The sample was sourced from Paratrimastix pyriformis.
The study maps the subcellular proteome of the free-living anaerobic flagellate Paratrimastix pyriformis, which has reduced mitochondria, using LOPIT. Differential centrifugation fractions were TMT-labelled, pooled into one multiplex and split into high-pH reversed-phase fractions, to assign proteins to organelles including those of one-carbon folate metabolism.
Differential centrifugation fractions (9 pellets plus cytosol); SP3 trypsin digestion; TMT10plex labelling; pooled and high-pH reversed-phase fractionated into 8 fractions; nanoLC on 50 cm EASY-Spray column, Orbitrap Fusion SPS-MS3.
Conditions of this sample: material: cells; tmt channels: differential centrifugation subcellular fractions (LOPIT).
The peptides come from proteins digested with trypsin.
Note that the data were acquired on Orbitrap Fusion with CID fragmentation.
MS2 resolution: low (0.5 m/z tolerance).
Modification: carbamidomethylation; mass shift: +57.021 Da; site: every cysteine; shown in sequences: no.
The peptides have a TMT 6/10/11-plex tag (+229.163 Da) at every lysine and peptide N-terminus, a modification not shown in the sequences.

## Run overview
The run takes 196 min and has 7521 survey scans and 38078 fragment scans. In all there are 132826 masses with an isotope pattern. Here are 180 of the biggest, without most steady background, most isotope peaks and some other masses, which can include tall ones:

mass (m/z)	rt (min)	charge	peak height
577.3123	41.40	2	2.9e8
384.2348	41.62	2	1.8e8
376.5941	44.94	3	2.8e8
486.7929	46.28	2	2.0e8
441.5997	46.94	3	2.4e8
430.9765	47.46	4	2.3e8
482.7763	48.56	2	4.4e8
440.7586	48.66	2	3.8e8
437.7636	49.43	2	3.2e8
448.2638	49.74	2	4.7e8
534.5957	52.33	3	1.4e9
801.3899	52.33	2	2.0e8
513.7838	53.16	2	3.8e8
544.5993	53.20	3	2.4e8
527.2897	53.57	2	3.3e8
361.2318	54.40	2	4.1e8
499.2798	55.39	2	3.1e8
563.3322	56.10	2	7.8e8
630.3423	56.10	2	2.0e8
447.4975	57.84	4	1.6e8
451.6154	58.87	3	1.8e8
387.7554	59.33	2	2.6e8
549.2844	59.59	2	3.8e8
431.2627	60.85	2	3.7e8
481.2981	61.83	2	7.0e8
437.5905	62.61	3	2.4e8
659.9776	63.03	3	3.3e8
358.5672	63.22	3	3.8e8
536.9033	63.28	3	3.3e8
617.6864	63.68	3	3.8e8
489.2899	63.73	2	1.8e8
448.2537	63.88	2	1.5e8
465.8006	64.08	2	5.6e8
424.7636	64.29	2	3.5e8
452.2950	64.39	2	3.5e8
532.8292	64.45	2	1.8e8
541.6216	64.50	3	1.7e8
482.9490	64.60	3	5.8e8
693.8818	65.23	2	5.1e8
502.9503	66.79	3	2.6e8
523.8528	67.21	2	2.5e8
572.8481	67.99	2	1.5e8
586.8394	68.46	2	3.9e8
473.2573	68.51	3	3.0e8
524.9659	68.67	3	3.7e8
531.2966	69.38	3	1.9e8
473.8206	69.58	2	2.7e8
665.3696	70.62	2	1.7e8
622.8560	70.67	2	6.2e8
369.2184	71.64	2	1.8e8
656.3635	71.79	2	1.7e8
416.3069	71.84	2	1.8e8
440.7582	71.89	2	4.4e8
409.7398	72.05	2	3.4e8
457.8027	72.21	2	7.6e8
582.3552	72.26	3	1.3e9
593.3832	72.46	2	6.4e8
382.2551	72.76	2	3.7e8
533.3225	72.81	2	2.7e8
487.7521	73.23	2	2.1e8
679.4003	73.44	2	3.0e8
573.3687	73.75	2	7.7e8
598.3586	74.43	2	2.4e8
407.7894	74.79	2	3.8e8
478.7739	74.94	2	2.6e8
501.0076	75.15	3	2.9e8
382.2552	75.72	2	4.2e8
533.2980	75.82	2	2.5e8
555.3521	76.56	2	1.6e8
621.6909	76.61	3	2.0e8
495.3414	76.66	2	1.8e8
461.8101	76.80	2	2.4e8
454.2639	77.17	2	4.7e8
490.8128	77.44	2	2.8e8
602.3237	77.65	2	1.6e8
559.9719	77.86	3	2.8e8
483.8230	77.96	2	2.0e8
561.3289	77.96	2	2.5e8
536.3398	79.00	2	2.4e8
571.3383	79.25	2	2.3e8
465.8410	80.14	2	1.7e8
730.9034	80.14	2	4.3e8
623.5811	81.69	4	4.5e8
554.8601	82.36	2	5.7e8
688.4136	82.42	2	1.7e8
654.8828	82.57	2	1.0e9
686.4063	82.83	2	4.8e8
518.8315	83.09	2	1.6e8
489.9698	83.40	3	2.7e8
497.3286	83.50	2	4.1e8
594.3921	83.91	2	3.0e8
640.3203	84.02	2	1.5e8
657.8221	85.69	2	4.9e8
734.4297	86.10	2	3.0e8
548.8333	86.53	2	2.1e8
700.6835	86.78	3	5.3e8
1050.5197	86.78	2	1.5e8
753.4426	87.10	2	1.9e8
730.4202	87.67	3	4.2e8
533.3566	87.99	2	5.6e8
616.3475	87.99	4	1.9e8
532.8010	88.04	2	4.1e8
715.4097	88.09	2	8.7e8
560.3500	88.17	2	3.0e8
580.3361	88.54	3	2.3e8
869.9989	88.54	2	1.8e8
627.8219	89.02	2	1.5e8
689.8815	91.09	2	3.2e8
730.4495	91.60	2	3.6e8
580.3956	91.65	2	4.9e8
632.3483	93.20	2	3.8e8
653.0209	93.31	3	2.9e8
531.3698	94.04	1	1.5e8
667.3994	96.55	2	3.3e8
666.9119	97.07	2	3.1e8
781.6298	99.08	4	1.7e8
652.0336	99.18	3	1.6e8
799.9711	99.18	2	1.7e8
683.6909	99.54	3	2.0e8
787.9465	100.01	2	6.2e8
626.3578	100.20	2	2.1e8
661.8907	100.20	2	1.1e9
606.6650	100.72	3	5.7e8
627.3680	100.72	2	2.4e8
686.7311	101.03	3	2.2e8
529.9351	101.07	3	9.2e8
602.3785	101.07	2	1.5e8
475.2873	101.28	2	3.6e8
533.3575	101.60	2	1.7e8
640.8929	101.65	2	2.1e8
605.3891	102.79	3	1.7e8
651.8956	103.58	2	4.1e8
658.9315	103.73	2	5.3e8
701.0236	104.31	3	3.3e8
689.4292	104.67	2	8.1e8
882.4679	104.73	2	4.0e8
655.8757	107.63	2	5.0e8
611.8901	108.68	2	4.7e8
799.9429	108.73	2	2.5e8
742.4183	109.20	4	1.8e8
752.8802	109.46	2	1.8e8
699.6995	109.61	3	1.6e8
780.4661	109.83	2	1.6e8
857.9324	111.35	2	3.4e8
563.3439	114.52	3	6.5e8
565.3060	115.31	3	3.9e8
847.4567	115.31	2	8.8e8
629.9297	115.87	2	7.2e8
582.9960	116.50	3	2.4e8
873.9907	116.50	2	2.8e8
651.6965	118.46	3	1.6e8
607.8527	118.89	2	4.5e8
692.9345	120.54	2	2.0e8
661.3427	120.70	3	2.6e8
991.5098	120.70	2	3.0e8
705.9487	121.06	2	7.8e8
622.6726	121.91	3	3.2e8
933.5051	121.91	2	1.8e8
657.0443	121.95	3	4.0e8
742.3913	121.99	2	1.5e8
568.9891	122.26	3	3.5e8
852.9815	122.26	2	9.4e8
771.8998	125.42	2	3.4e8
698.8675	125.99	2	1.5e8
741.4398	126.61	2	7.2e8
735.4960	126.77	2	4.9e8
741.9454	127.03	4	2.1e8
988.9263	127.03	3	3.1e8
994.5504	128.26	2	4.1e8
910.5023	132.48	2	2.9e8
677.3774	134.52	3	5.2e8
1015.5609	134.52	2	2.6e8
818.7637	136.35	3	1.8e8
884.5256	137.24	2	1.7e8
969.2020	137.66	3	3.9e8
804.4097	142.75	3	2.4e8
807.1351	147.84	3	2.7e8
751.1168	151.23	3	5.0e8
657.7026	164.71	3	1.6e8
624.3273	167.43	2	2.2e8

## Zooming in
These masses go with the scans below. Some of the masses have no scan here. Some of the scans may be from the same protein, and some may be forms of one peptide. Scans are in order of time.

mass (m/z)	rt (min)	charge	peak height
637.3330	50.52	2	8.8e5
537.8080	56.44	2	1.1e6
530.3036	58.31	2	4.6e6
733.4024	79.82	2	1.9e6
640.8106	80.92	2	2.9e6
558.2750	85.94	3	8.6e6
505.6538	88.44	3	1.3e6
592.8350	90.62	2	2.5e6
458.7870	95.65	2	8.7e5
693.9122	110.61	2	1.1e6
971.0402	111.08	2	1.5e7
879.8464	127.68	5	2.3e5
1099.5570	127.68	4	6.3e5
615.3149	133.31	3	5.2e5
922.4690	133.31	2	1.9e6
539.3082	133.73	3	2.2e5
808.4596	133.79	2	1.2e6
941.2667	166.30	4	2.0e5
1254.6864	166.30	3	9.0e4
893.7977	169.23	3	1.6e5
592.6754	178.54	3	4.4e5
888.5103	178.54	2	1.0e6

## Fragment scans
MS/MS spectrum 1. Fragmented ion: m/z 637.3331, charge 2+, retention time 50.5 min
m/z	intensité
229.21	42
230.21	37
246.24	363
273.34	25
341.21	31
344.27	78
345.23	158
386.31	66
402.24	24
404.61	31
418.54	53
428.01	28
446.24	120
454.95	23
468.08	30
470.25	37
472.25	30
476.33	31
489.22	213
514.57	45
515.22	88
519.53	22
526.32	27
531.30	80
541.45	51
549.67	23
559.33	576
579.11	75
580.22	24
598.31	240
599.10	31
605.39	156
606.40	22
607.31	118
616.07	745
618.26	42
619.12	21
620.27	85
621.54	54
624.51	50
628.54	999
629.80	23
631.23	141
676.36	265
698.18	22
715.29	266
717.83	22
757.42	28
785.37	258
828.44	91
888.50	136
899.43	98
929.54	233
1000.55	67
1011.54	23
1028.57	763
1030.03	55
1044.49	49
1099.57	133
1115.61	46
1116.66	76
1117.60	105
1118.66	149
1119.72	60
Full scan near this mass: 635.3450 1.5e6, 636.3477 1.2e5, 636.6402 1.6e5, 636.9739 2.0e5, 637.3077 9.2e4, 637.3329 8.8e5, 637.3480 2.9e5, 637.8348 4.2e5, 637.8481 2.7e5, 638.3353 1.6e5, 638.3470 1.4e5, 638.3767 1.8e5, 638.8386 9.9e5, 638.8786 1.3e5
Fragment annotation: y2 +AR (246.24), y4 +NE (489.22), y5 +E (618.26), y6 +P (715.29), y7 +L (828.44), y8 +T (929.54), b1 +D (345.23), b2 +T (446.24), b3 +L (559.33), b5 +PE (785.37), b6 +N (899.43), b7 +E (1028.57), b8 +A (1099.57), y2-NH3 (229.21), y4-NH3 (472.25), b3-H2O (541.45), b7-NH3 (1011.54), a3 (531.30), a5 (757.42), a7 (1000.55), parent-H2O++ (628.54), y5 isotope (619.12)
Assignment: DTLPENEAR 0.99

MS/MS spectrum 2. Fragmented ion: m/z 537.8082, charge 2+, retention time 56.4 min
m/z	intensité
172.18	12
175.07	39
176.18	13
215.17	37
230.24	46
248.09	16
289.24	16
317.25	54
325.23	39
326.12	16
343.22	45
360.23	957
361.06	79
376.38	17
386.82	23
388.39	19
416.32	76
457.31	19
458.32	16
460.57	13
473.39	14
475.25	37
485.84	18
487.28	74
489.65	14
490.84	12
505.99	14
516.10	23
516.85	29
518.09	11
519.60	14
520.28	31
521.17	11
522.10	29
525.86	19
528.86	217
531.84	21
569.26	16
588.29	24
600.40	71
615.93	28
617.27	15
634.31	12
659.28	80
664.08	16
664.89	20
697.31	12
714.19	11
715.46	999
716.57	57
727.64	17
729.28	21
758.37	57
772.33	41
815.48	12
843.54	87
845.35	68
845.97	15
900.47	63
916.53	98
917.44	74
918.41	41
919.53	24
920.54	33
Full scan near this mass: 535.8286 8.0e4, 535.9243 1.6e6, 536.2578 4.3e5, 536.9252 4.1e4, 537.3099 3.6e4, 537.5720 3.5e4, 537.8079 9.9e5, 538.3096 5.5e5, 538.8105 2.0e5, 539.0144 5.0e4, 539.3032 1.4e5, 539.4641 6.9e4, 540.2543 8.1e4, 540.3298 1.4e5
Fragment annotation: y1 +R (175.07), y4 +GAG (360.23), y5 +D (475.25), y6 +L (588.29), y7 +A (659.28), y8 +V (758.37), b1 +S (317.25), b2 +V (416.32), b3 +A (487.28), b4 +L (600.40), b5 +D (715.46), b6 +G (772.33), b7 +A (843.54), b8 +G (900.47), y2-NH3 (215.17), y4-NH3 (343.22), parent-H2O++ (528.86), y4 isotope (361.06), b5 isotope (716.57)
Assignment: SVALDGAGR 0.99

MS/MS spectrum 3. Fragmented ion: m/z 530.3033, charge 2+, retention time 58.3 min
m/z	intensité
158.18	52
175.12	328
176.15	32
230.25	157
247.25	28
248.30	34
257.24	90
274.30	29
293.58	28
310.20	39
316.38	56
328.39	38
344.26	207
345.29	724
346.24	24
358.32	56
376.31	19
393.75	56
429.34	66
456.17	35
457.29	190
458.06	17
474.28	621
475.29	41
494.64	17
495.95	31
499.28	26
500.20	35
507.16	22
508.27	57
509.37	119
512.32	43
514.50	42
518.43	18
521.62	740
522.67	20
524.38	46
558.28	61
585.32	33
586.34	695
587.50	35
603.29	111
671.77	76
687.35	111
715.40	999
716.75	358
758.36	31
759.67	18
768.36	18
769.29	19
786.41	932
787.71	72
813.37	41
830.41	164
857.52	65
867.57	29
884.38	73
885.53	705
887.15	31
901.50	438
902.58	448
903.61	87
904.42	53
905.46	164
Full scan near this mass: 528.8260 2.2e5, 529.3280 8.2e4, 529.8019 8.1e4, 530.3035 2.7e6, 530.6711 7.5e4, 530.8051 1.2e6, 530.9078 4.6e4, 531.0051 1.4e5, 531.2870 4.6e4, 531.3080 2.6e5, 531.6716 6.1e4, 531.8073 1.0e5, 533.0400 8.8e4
Fragment annotation: y1 +R (175.12), y2 +V (274.30), y3 +A (345.29), y4 +E (474.28), y5 +E (603.29), b1 +N (344.26), b2 +L (457.29), b3 +E (586.34), b4 +E (715.40), b5 +A (786.41), b6 +V (885.53), y1-NH3 (158.18), y2-NH3 (257.24), y5-H2O (585.32), b6-H2O (867.57), a1 (316.38), a2 (429.34), a3 (558.28), a4 (687.35), a6 (857.52), parent-H2O++ (521.62), y4 isotope (475.29), b3 isotope (587.50)
Assignment: NLEEAVR 0.99

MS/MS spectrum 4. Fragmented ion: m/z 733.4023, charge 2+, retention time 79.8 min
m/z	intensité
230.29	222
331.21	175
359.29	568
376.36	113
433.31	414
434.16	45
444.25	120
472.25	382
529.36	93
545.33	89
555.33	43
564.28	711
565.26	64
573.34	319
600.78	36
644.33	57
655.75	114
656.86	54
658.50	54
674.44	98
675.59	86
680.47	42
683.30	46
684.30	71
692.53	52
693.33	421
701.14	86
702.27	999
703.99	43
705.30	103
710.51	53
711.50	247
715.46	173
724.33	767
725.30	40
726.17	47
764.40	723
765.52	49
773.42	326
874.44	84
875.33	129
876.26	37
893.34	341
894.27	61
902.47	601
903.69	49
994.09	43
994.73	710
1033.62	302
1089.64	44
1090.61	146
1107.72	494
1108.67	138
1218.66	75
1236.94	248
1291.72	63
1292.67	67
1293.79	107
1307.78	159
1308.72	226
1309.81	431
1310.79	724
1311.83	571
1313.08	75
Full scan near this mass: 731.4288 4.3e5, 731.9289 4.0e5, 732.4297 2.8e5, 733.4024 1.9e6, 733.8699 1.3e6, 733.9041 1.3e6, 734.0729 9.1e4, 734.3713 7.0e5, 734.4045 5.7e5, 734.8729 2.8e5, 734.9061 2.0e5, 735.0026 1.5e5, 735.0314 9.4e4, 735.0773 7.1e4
Fragment annotation: y1 +K (376.36), y2 +G (433.31), y3 +M (564.28), y4 +E (693.33), y5 +A (764.40), y6 +E (893.34), y7 +T (994.73), y8 +L (1107.72), b1 +E (359.29), b2 +L (472.25), b3 +T (573.34), b4 +E (702.27), b5 +A (773.42), b6 +E (902.47), b7 +M (1033.62), b8 +G (1090.61), y6-H2O (875.33), y8-H2O (1089.64), b3-H2O (555.33), b4-H2O (684.30), a1 (331.21), a2 (444.25), a3 (545.33), a4 (674.44), a6 (874.44), parent-H2O++ (724.33), y2 isotope (434.16), y3 isotope (565.26), y5 isotope (765.52), y6-H2O isotope (876.26), y6 isotope (894.27), y8 isotope (1108.67)
Assignment: ELTEAEMGK 0.99

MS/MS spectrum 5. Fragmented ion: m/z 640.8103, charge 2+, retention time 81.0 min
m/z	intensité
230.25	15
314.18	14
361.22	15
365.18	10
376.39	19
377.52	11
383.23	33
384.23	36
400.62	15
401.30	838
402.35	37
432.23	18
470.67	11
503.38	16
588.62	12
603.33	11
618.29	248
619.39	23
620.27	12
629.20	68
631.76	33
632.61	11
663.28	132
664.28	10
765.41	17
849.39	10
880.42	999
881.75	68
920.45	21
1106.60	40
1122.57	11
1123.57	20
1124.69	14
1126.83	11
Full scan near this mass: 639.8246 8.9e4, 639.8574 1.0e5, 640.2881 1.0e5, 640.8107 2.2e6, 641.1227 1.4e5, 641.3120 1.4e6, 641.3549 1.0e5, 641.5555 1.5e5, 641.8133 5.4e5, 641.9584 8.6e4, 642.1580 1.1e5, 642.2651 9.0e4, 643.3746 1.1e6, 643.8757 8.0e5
Fragment annotation: y3 +PER (401.30), y5 +FD (663.28), y8 +AAD (920.45), b4 (618.29), b5 +F (765.41), b6 +D (880.42), b8 +PE (1106.60), y3-H2O (383.23), y3-NH3 (384.23), parent-H2O++ (631.76), y3 isotope (402.35), b4 isotope (619.39), y5 isotope (664.28)
Assignment: MAADFDPER 0.99

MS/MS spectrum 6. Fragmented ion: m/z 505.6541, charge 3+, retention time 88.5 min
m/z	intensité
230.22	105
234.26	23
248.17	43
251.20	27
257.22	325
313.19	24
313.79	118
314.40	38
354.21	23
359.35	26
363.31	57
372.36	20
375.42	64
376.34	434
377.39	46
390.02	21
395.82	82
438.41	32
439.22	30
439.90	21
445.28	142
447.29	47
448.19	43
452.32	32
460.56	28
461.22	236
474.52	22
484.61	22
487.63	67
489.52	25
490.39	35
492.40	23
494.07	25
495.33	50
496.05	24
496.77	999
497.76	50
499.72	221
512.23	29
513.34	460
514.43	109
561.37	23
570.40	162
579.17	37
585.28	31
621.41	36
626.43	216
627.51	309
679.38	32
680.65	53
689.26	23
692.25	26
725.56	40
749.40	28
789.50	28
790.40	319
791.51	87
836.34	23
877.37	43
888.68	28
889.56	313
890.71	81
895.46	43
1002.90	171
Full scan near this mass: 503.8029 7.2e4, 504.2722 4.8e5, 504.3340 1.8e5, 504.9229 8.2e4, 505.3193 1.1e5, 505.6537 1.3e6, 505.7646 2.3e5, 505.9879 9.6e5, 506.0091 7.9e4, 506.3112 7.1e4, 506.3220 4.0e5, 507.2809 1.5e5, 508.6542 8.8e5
Fragment annotation: y1 +K (376.34), y2 +H (513.34), y2++ (257.22), y3 +I (626.43), y3++ (313.79), y4 +V (725.56), y4++ (363.31), y5 +Y (888.68), b4 (627.51), b5 +Y (790.40), b5++ (395.82), b6 +V (889.56), b8++ +IH (570.40), y2-H2O (495.33), parent-H2O+++ (499.72), y1 isotope (377.39), b5 isotope (791.51), b6 isotope (890.71)
Assignment: VQGLYVIHK 0.99

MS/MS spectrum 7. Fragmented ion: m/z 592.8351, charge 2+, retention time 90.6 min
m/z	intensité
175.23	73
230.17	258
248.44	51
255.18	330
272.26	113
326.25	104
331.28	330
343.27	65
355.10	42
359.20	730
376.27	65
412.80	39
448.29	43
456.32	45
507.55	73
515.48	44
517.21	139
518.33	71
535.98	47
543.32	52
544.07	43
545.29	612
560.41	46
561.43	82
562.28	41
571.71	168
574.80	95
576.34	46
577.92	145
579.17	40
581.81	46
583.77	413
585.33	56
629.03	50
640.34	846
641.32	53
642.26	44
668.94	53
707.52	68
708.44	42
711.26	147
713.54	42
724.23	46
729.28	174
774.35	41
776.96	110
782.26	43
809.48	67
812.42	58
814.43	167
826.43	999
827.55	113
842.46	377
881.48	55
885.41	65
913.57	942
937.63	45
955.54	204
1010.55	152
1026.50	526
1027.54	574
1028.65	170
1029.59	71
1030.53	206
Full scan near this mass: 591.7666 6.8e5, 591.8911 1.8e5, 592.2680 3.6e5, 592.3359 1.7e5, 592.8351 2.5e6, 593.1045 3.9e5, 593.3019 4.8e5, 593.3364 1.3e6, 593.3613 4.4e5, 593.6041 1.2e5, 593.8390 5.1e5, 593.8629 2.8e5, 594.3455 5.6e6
Fragment annotation: y1 +R (175.23), y2 +P (272.26), y3 +A (343.27), y4 +I (456.32), y5 +S (543.32), y6 +P (640.34), y7 +W (826.43), b1 +E (359.20), b2 +W (545.29), b4 +PS (729.28), b5 +I (842.46), b6 +A (913.57), b7 +P (1010.55), y2-NH3 (255.18), y3-NH3 (326.25), y7-NH3 (809.48), a1 (331.28), a2 (517.21), a5 (814.43), parent-H2O++ (583.77), y6 isotope (641.32), y7 isotope (827.55)
Assignment: EWPSIAPR 0.99

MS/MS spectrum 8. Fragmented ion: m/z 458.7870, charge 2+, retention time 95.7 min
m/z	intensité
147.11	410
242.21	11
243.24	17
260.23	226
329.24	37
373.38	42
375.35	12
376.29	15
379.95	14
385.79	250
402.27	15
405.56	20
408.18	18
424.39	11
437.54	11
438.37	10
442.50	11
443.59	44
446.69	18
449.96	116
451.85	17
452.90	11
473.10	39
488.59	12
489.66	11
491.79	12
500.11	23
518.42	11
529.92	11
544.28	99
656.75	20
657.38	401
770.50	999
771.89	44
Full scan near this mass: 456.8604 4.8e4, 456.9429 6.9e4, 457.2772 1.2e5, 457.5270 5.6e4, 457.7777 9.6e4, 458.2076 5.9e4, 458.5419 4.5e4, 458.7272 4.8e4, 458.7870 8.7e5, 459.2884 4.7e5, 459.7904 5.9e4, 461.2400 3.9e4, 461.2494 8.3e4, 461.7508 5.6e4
Fragment annotation: y1 +Q (147.11), y2 +L (260.23), y3 +L (373.38), b4 (544.28), b5 +L (657.38), b6 +L (770.50), parent-H2O++ (449.96)
Assignment: TAAALLQ 0.65 or TAAALIQ 0.20
These differ only by I and L, which have the same mass.

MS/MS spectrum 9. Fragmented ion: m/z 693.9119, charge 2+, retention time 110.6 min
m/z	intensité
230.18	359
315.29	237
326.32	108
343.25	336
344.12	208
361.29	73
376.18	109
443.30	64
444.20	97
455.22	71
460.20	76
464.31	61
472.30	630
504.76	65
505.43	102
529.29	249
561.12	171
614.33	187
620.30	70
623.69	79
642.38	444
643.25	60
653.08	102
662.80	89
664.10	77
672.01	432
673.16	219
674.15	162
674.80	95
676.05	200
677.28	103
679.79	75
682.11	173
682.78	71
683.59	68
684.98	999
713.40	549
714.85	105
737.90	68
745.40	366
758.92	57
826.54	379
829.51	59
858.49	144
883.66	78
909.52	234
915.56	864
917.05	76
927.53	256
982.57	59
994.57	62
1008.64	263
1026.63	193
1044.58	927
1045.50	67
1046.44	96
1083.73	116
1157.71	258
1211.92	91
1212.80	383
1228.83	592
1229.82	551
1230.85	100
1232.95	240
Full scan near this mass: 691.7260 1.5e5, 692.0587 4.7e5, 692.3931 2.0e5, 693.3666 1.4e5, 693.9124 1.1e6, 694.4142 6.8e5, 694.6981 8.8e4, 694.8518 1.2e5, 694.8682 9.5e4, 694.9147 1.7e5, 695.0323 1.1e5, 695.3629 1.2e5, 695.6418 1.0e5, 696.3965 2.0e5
Fragment annotation: y3 +GER (361.29), y4 +V (460.20), y7 +ALT (745.40), y8 +L (858.49), y9 +G (915.56), y10 +E (1044.58), b1 +I (343.25), b2 +E (472.30), b3 +G (529.29), b4 +L (642.38), b5 +A (713.40), b6 +L (826.54), b7 +T (927.53), b8 +V (1026.63), b9 +G (1083.73), b10 +E (1212.80), y4-NH3 (443.30), b2-NH3 (455.22), b7-H2O (909.52), b8-H2O (1008.64), a1 (315.29), a2 (444.20), a4 (614.33), parent-H2O++ (684.98), b4 isotope (643.25), y10 isotope (1045.50)
Assignment: IEGLALTVGER 0.99

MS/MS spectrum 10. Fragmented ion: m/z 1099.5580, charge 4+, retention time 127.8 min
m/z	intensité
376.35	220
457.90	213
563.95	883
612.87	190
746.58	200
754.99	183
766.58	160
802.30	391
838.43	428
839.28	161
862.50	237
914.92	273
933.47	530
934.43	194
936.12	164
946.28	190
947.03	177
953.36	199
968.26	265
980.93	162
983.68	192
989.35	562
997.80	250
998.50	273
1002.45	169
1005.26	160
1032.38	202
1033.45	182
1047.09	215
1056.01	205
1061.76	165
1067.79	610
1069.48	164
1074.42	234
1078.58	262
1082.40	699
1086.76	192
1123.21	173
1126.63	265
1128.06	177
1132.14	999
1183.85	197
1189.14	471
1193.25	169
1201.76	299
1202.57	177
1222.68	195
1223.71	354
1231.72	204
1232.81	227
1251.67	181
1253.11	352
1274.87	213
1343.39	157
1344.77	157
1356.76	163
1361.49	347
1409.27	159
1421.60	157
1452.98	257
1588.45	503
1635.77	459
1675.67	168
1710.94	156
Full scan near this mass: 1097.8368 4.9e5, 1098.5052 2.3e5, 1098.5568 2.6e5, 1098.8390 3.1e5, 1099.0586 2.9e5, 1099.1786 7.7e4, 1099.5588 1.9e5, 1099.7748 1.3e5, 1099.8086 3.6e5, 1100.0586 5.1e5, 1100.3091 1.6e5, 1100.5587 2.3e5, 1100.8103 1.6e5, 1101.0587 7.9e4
Fragment annotation: y1 +K (376.35), y4 +CHE (802.30), y5 +M (933.47), y6 +V (1032.38), y8 +AQ (1231.72), y9 +L (1344.77), y12 +GCN (1675.67), y12++ (838.43), y16++ (1067.79), y19++ +EWV (1274.87), b4++ (457.90), b6 +PD (1126.63), b6++ (563.95), b7 +G (1183.85), b14++ (989.35), b15++ +W (1082.40), b18++ +VLE (1253.11), y23+++ or a5 (983.68), y5 isotope (934.43)
Assignment: TIIKPDGTYGTQNEWVLETDGCNLAQVMCHEK 0.99

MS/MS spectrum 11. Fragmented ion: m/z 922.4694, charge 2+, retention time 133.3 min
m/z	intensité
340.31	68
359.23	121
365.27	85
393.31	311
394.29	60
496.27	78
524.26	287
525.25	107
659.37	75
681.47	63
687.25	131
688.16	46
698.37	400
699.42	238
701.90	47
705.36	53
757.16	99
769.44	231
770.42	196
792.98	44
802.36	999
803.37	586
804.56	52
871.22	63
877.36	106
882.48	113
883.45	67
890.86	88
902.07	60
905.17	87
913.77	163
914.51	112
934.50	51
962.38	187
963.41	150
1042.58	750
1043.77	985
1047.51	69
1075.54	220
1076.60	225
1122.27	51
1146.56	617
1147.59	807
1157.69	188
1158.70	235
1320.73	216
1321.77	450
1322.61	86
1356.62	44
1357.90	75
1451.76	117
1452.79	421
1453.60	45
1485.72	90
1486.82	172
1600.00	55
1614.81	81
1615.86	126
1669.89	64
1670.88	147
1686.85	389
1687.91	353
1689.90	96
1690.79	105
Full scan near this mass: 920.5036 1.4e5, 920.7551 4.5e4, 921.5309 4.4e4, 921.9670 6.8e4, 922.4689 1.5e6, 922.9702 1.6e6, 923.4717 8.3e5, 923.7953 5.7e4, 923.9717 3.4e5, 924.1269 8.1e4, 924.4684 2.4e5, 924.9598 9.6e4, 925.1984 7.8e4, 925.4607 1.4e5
Fragment annotation: y3 +LAR (359.23), y6 +PLE (698.37), y7 +A (769.44), y8 +L (882.48), y9 +C (1042.58), y10 +D (1157.69), y11 +Y (1320.73), y12 +M (1451.76), b1 +Y (393.31), b2 +M (524.26), b3 +Y (687.25), b4 +D (802.36), b5 +C (962.38), b6 +L (1075.54), b7 +A (1146.56), b9 +PL (1356.62), b10 +E (1485.72), b12 +LA (1669.89), y6-NH3 (681.47), a1 (365.27), a2 (496.27), a3 (659.37), a5 (934.50), a6 (1047.51), parent-H2O++ (913.77), b1 isotope (394.29), b2 isotope (525.25), b3 isotope (688.16), y6 isotope (699.42), b4 isotope (803.37), y8 isotope (883.45)
Assignment: YMYDCLAPLELAR 0.99

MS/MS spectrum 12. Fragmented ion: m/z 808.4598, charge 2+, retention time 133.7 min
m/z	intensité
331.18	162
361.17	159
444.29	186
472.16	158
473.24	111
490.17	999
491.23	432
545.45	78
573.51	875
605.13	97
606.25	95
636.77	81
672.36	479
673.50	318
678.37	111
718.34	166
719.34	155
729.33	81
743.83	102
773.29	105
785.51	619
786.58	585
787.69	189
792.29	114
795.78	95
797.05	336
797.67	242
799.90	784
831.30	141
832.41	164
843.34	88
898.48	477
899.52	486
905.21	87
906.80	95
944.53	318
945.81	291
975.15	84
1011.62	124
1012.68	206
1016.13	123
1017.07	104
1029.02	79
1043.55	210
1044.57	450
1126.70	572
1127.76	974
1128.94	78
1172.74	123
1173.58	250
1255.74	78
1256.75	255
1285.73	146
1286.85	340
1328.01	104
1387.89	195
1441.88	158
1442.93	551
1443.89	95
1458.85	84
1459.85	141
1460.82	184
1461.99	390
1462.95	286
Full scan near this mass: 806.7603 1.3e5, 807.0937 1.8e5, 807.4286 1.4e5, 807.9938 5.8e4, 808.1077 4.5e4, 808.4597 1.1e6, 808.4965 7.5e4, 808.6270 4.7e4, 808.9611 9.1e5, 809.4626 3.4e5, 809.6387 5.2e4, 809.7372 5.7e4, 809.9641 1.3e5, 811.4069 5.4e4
Fragment annotation: y3 +ADR (361.17), y4 +E (490.17), y5 +D (605.13), y6 +L (718.34), y7 +I (831.30), y8 +L (944.53), y9 +V (1043.55), y10 +E (1172.74), y11 +L (1285.73), b1 +T (331.18), b2 +L (444.29), b3 +E (573.51), b4 +V (672.36), b5 +L (785.51), b6 +I (898.48), b7 +L (1011.62), b8 +D (1126.70), b9 +E (1255.74), b11 +AD (1441.88), y4-H2O (472.16), a3 (545.45), parent-H2O++ (799.90), y4 isotope (491.23)
Assignment: TLEVLILDEADR 0.99

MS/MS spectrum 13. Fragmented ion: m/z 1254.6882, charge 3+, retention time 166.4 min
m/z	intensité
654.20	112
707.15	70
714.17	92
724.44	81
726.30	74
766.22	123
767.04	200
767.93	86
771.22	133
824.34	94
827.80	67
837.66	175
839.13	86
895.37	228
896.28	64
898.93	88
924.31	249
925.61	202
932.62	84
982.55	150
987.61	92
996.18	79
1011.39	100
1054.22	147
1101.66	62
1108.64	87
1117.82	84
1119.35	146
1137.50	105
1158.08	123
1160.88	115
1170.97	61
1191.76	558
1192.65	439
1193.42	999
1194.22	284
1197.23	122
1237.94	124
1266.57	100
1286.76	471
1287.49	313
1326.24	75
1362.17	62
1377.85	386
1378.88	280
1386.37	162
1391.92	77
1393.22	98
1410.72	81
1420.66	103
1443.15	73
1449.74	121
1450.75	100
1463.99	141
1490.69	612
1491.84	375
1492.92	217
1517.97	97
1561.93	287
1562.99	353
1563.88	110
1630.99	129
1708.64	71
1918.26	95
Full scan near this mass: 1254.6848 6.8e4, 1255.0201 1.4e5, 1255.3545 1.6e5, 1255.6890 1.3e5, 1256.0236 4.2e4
Fragment annotation: y8 (837.66), y12 (1191.76), y13 +W (1377.85), y16++ +EVA (839.13), y19 +GAL (1918.26), y29++ (1443.15), b6 (724.44), b13 (1391.92), b14 +V (1490.69), b15 +A (1561.93), b23++ (1158.08), b24++ +A (1193.42), a16 (1630.99), y12 isotope (1192.65), y13 isotope (1378.88), b14 isotope (1491.84)
Assignment: ATPGPAPGDLTLAVAPADGALEVAWPAVSAPAQVPVR 0.90

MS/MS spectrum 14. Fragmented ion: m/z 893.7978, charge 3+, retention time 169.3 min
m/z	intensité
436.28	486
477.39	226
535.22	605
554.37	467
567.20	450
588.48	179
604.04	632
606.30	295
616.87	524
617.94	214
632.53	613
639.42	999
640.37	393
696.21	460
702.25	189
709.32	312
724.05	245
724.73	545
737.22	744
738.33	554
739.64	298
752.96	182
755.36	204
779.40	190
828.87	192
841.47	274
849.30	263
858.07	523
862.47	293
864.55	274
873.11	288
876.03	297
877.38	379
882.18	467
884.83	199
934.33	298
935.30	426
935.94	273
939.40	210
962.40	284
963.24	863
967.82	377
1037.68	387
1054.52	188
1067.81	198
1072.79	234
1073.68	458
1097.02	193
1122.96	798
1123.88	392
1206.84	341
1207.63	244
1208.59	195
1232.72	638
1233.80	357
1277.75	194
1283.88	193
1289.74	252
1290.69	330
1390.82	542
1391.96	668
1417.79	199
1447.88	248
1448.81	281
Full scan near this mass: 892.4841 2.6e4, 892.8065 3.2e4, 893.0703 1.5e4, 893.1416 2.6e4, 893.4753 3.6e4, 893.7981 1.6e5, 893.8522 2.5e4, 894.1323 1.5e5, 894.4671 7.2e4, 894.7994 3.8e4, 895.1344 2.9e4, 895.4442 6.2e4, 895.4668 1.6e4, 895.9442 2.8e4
Fragment annotation: y3 +TCR (436.28), y4 +V (535.22), y5 +A (606.30), y11 (1232.72), y11++ (616.87), y12 +G (1289.74), y13++ +L (702.25), b9 (1277.75), b10 +L (1390.82), b11 +G (1447.88), b11++ (724.73), b14++ +PSL (873.11), b17++ +SEL (1037.68), b19++ +AV (1122.96), y11 isotope (1233.80), b11 isotope (1448.81)
Assignment: YEDELLDVALGPSLSELAVTCR 0.90

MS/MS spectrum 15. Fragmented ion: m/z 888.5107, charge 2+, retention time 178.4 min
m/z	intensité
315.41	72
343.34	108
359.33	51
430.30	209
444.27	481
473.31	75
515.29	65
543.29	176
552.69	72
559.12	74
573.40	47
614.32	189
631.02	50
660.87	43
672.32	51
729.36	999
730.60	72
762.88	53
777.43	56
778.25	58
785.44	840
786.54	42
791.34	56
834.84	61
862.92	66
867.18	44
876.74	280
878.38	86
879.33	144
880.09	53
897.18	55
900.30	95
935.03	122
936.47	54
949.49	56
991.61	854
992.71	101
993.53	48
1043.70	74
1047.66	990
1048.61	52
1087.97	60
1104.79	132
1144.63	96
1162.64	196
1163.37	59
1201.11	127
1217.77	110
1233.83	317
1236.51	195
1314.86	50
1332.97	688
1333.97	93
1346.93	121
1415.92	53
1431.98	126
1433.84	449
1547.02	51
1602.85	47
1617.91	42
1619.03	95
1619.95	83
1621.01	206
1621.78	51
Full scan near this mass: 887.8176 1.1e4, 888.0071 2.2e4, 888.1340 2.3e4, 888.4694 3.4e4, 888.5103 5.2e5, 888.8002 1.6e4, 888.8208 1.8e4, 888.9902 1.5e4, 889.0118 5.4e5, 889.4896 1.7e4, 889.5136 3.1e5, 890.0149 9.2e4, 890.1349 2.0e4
Fragment annotation: y4 (444.27), y6 +LD (672.32), y7 +L (785.44), y8 +D (900.30), y9 +F (1047.66), y10 +D (1162.64), y11 +A (1233.83), y12 +I (1346.93), y13 +S (1433.84), b1 +L (343.34), b2 +S (430.30), b3 +I (543.29), b4 +A (614.32), b5 +D (729.36), b6 +F (876.74), b7 +D (991.61), b8 +L (1104.79), b9 +L (1217.77), b10 +D (1332.97), b11 +V (1431.98), y10-H2O (1144.63), y13-H2O (1415.92), b10-H2O (1314.86), a1 (315.41), parent-H2O++ (879.33), y7 isotope (786.54), b7 isotope (992.71), y9 isotope (1048.61), b10 isotope (1333.97)
Assignment: LSIADFDLLDVIGR 0.99

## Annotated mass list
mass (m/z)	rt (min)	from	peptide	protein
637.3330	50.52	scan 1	DTLPENEAR	non-specific serine/threonine protein kinase (A0ABQ8UL25)
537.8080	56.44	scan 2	SVALDGAGR	DNA double-strand break repair Rad50 ATPase (A0ABQ8UHA0)
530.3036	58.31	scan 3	NLEEAVR	Uncharacterized protein (A0ABQ8UVD8)
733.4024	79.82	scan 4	ELTEAEMGK	RNA polymerase II-associated factor 1 (A0ABQ8UD46)
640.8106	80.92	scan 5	MAADFDPER	Uncharacterized protein (A0ABQ8UVD8)
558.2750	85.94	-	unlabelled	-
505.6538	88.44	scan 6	VQGLYVIHK	RNA polymerase II-associated factor 1 (A0ABQ8UD46)
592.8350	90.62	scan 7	EWPSIAPR	Uncharacterized protein (A0ABQ8UVD8)
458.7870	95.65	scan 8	TAAALLQ (I or L uncertain)	RNA polymerase II-associated factor 1 (A0ABQ8UD46)
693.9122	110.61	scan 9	IEGLALTVGER	DNA double-strand break repair Rad50 ATPase (A0ABQ8UHA0)
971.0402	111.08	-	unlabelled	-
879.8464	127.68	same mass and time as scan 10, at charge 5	TIIKPDGTYGTQNEWVLETDGCNLAQVMCHEK	DNA-directed RNA polymerase subunit (A0ABQ8USU9)
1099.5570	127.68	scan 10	TIIKPDGTYGTQNEWVLETDGCNLAQVMCHEK	DNA-directed RNA polymerase subunit (A0ABQ8USU9)
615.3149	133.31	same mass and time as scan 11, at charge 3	YMYDCLAPLELAR	Uncharacterized protein (A0ABQ8UVD8)
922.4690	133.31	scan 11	YMYDCLAPLELAR	Uncharacterized protein (A0ABQ8UVD8)
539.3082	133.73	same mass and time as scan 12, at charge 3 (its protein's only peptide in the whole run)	TLEVLILDEADR	ATP-dependent RNA helicase (A0ABQ8UEX4) (rests on one peptide)
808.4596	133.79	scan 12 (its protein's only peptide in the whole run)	TLEVLILDEADR	ATP-dependent RNA helicase (A0ABQ8UEX4) (rests on one peptide)
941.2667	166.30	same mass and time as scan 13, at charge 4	ATPGPAPGDLTLAVAPADGALEVAWPAVSAPAQVPVR	DNA double-strand break repair Rad50 ATPase (A0ABQ8UHA0)
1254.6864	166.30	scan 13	ATPGPAPGDLTLAVAPADGALEVAWPAVSAPAQVPVR	DNA double-strand break repair Rad50 ATPase (A0ABQ8UHA0)
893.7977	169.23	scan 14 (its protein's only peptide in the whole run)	YEDELLDVALGPSLSELAVTCR	Uncharacterized protein (A0ABQ8URN7) (rests on one peptide)
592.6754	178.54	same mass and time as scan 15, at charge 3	LSIADFDLLDVIGR	non-specific serine/threonine protein kinase (A0ABQ8UL25)
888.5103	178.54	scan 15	LSIADFDLLDVIGR	non-specific serine/threonine protein kinase (A0ABQ8UL25)

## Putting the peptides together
- Scans 1 and 15: 2 peptides of non-specific serine/threonine protein kinase (PAPYR_3971, A0ABQ8UL25). These scans cover residues 97-110 and 195-203 of its 611 residues.
- Scans 2, 9 and 13: 3 peptides of DNA double-strand break repair Rad50 ATPase (PAPYR_7338, A0ABQ8UHA0). These scans cover residues 575-585, 1208-1244 and 1544-1552 of its 2088 residues.
- Scans 3, 5, 7 and 11: 4 peptides of Uncharacterized protein (PAPYR_310, A0ABQ8UVD8). These scans cover residues 274-280, 284-292, 347-359 and 544-551 of its 577 residues.
- Scans 4, 6 and 8: 3 peptides of RNA polymerase II-associated factor 1 (PAPYR_7468, A0ABQ8UD46). These scans cover residues 276-284, 344-352 and 424-430 of its 430 residues.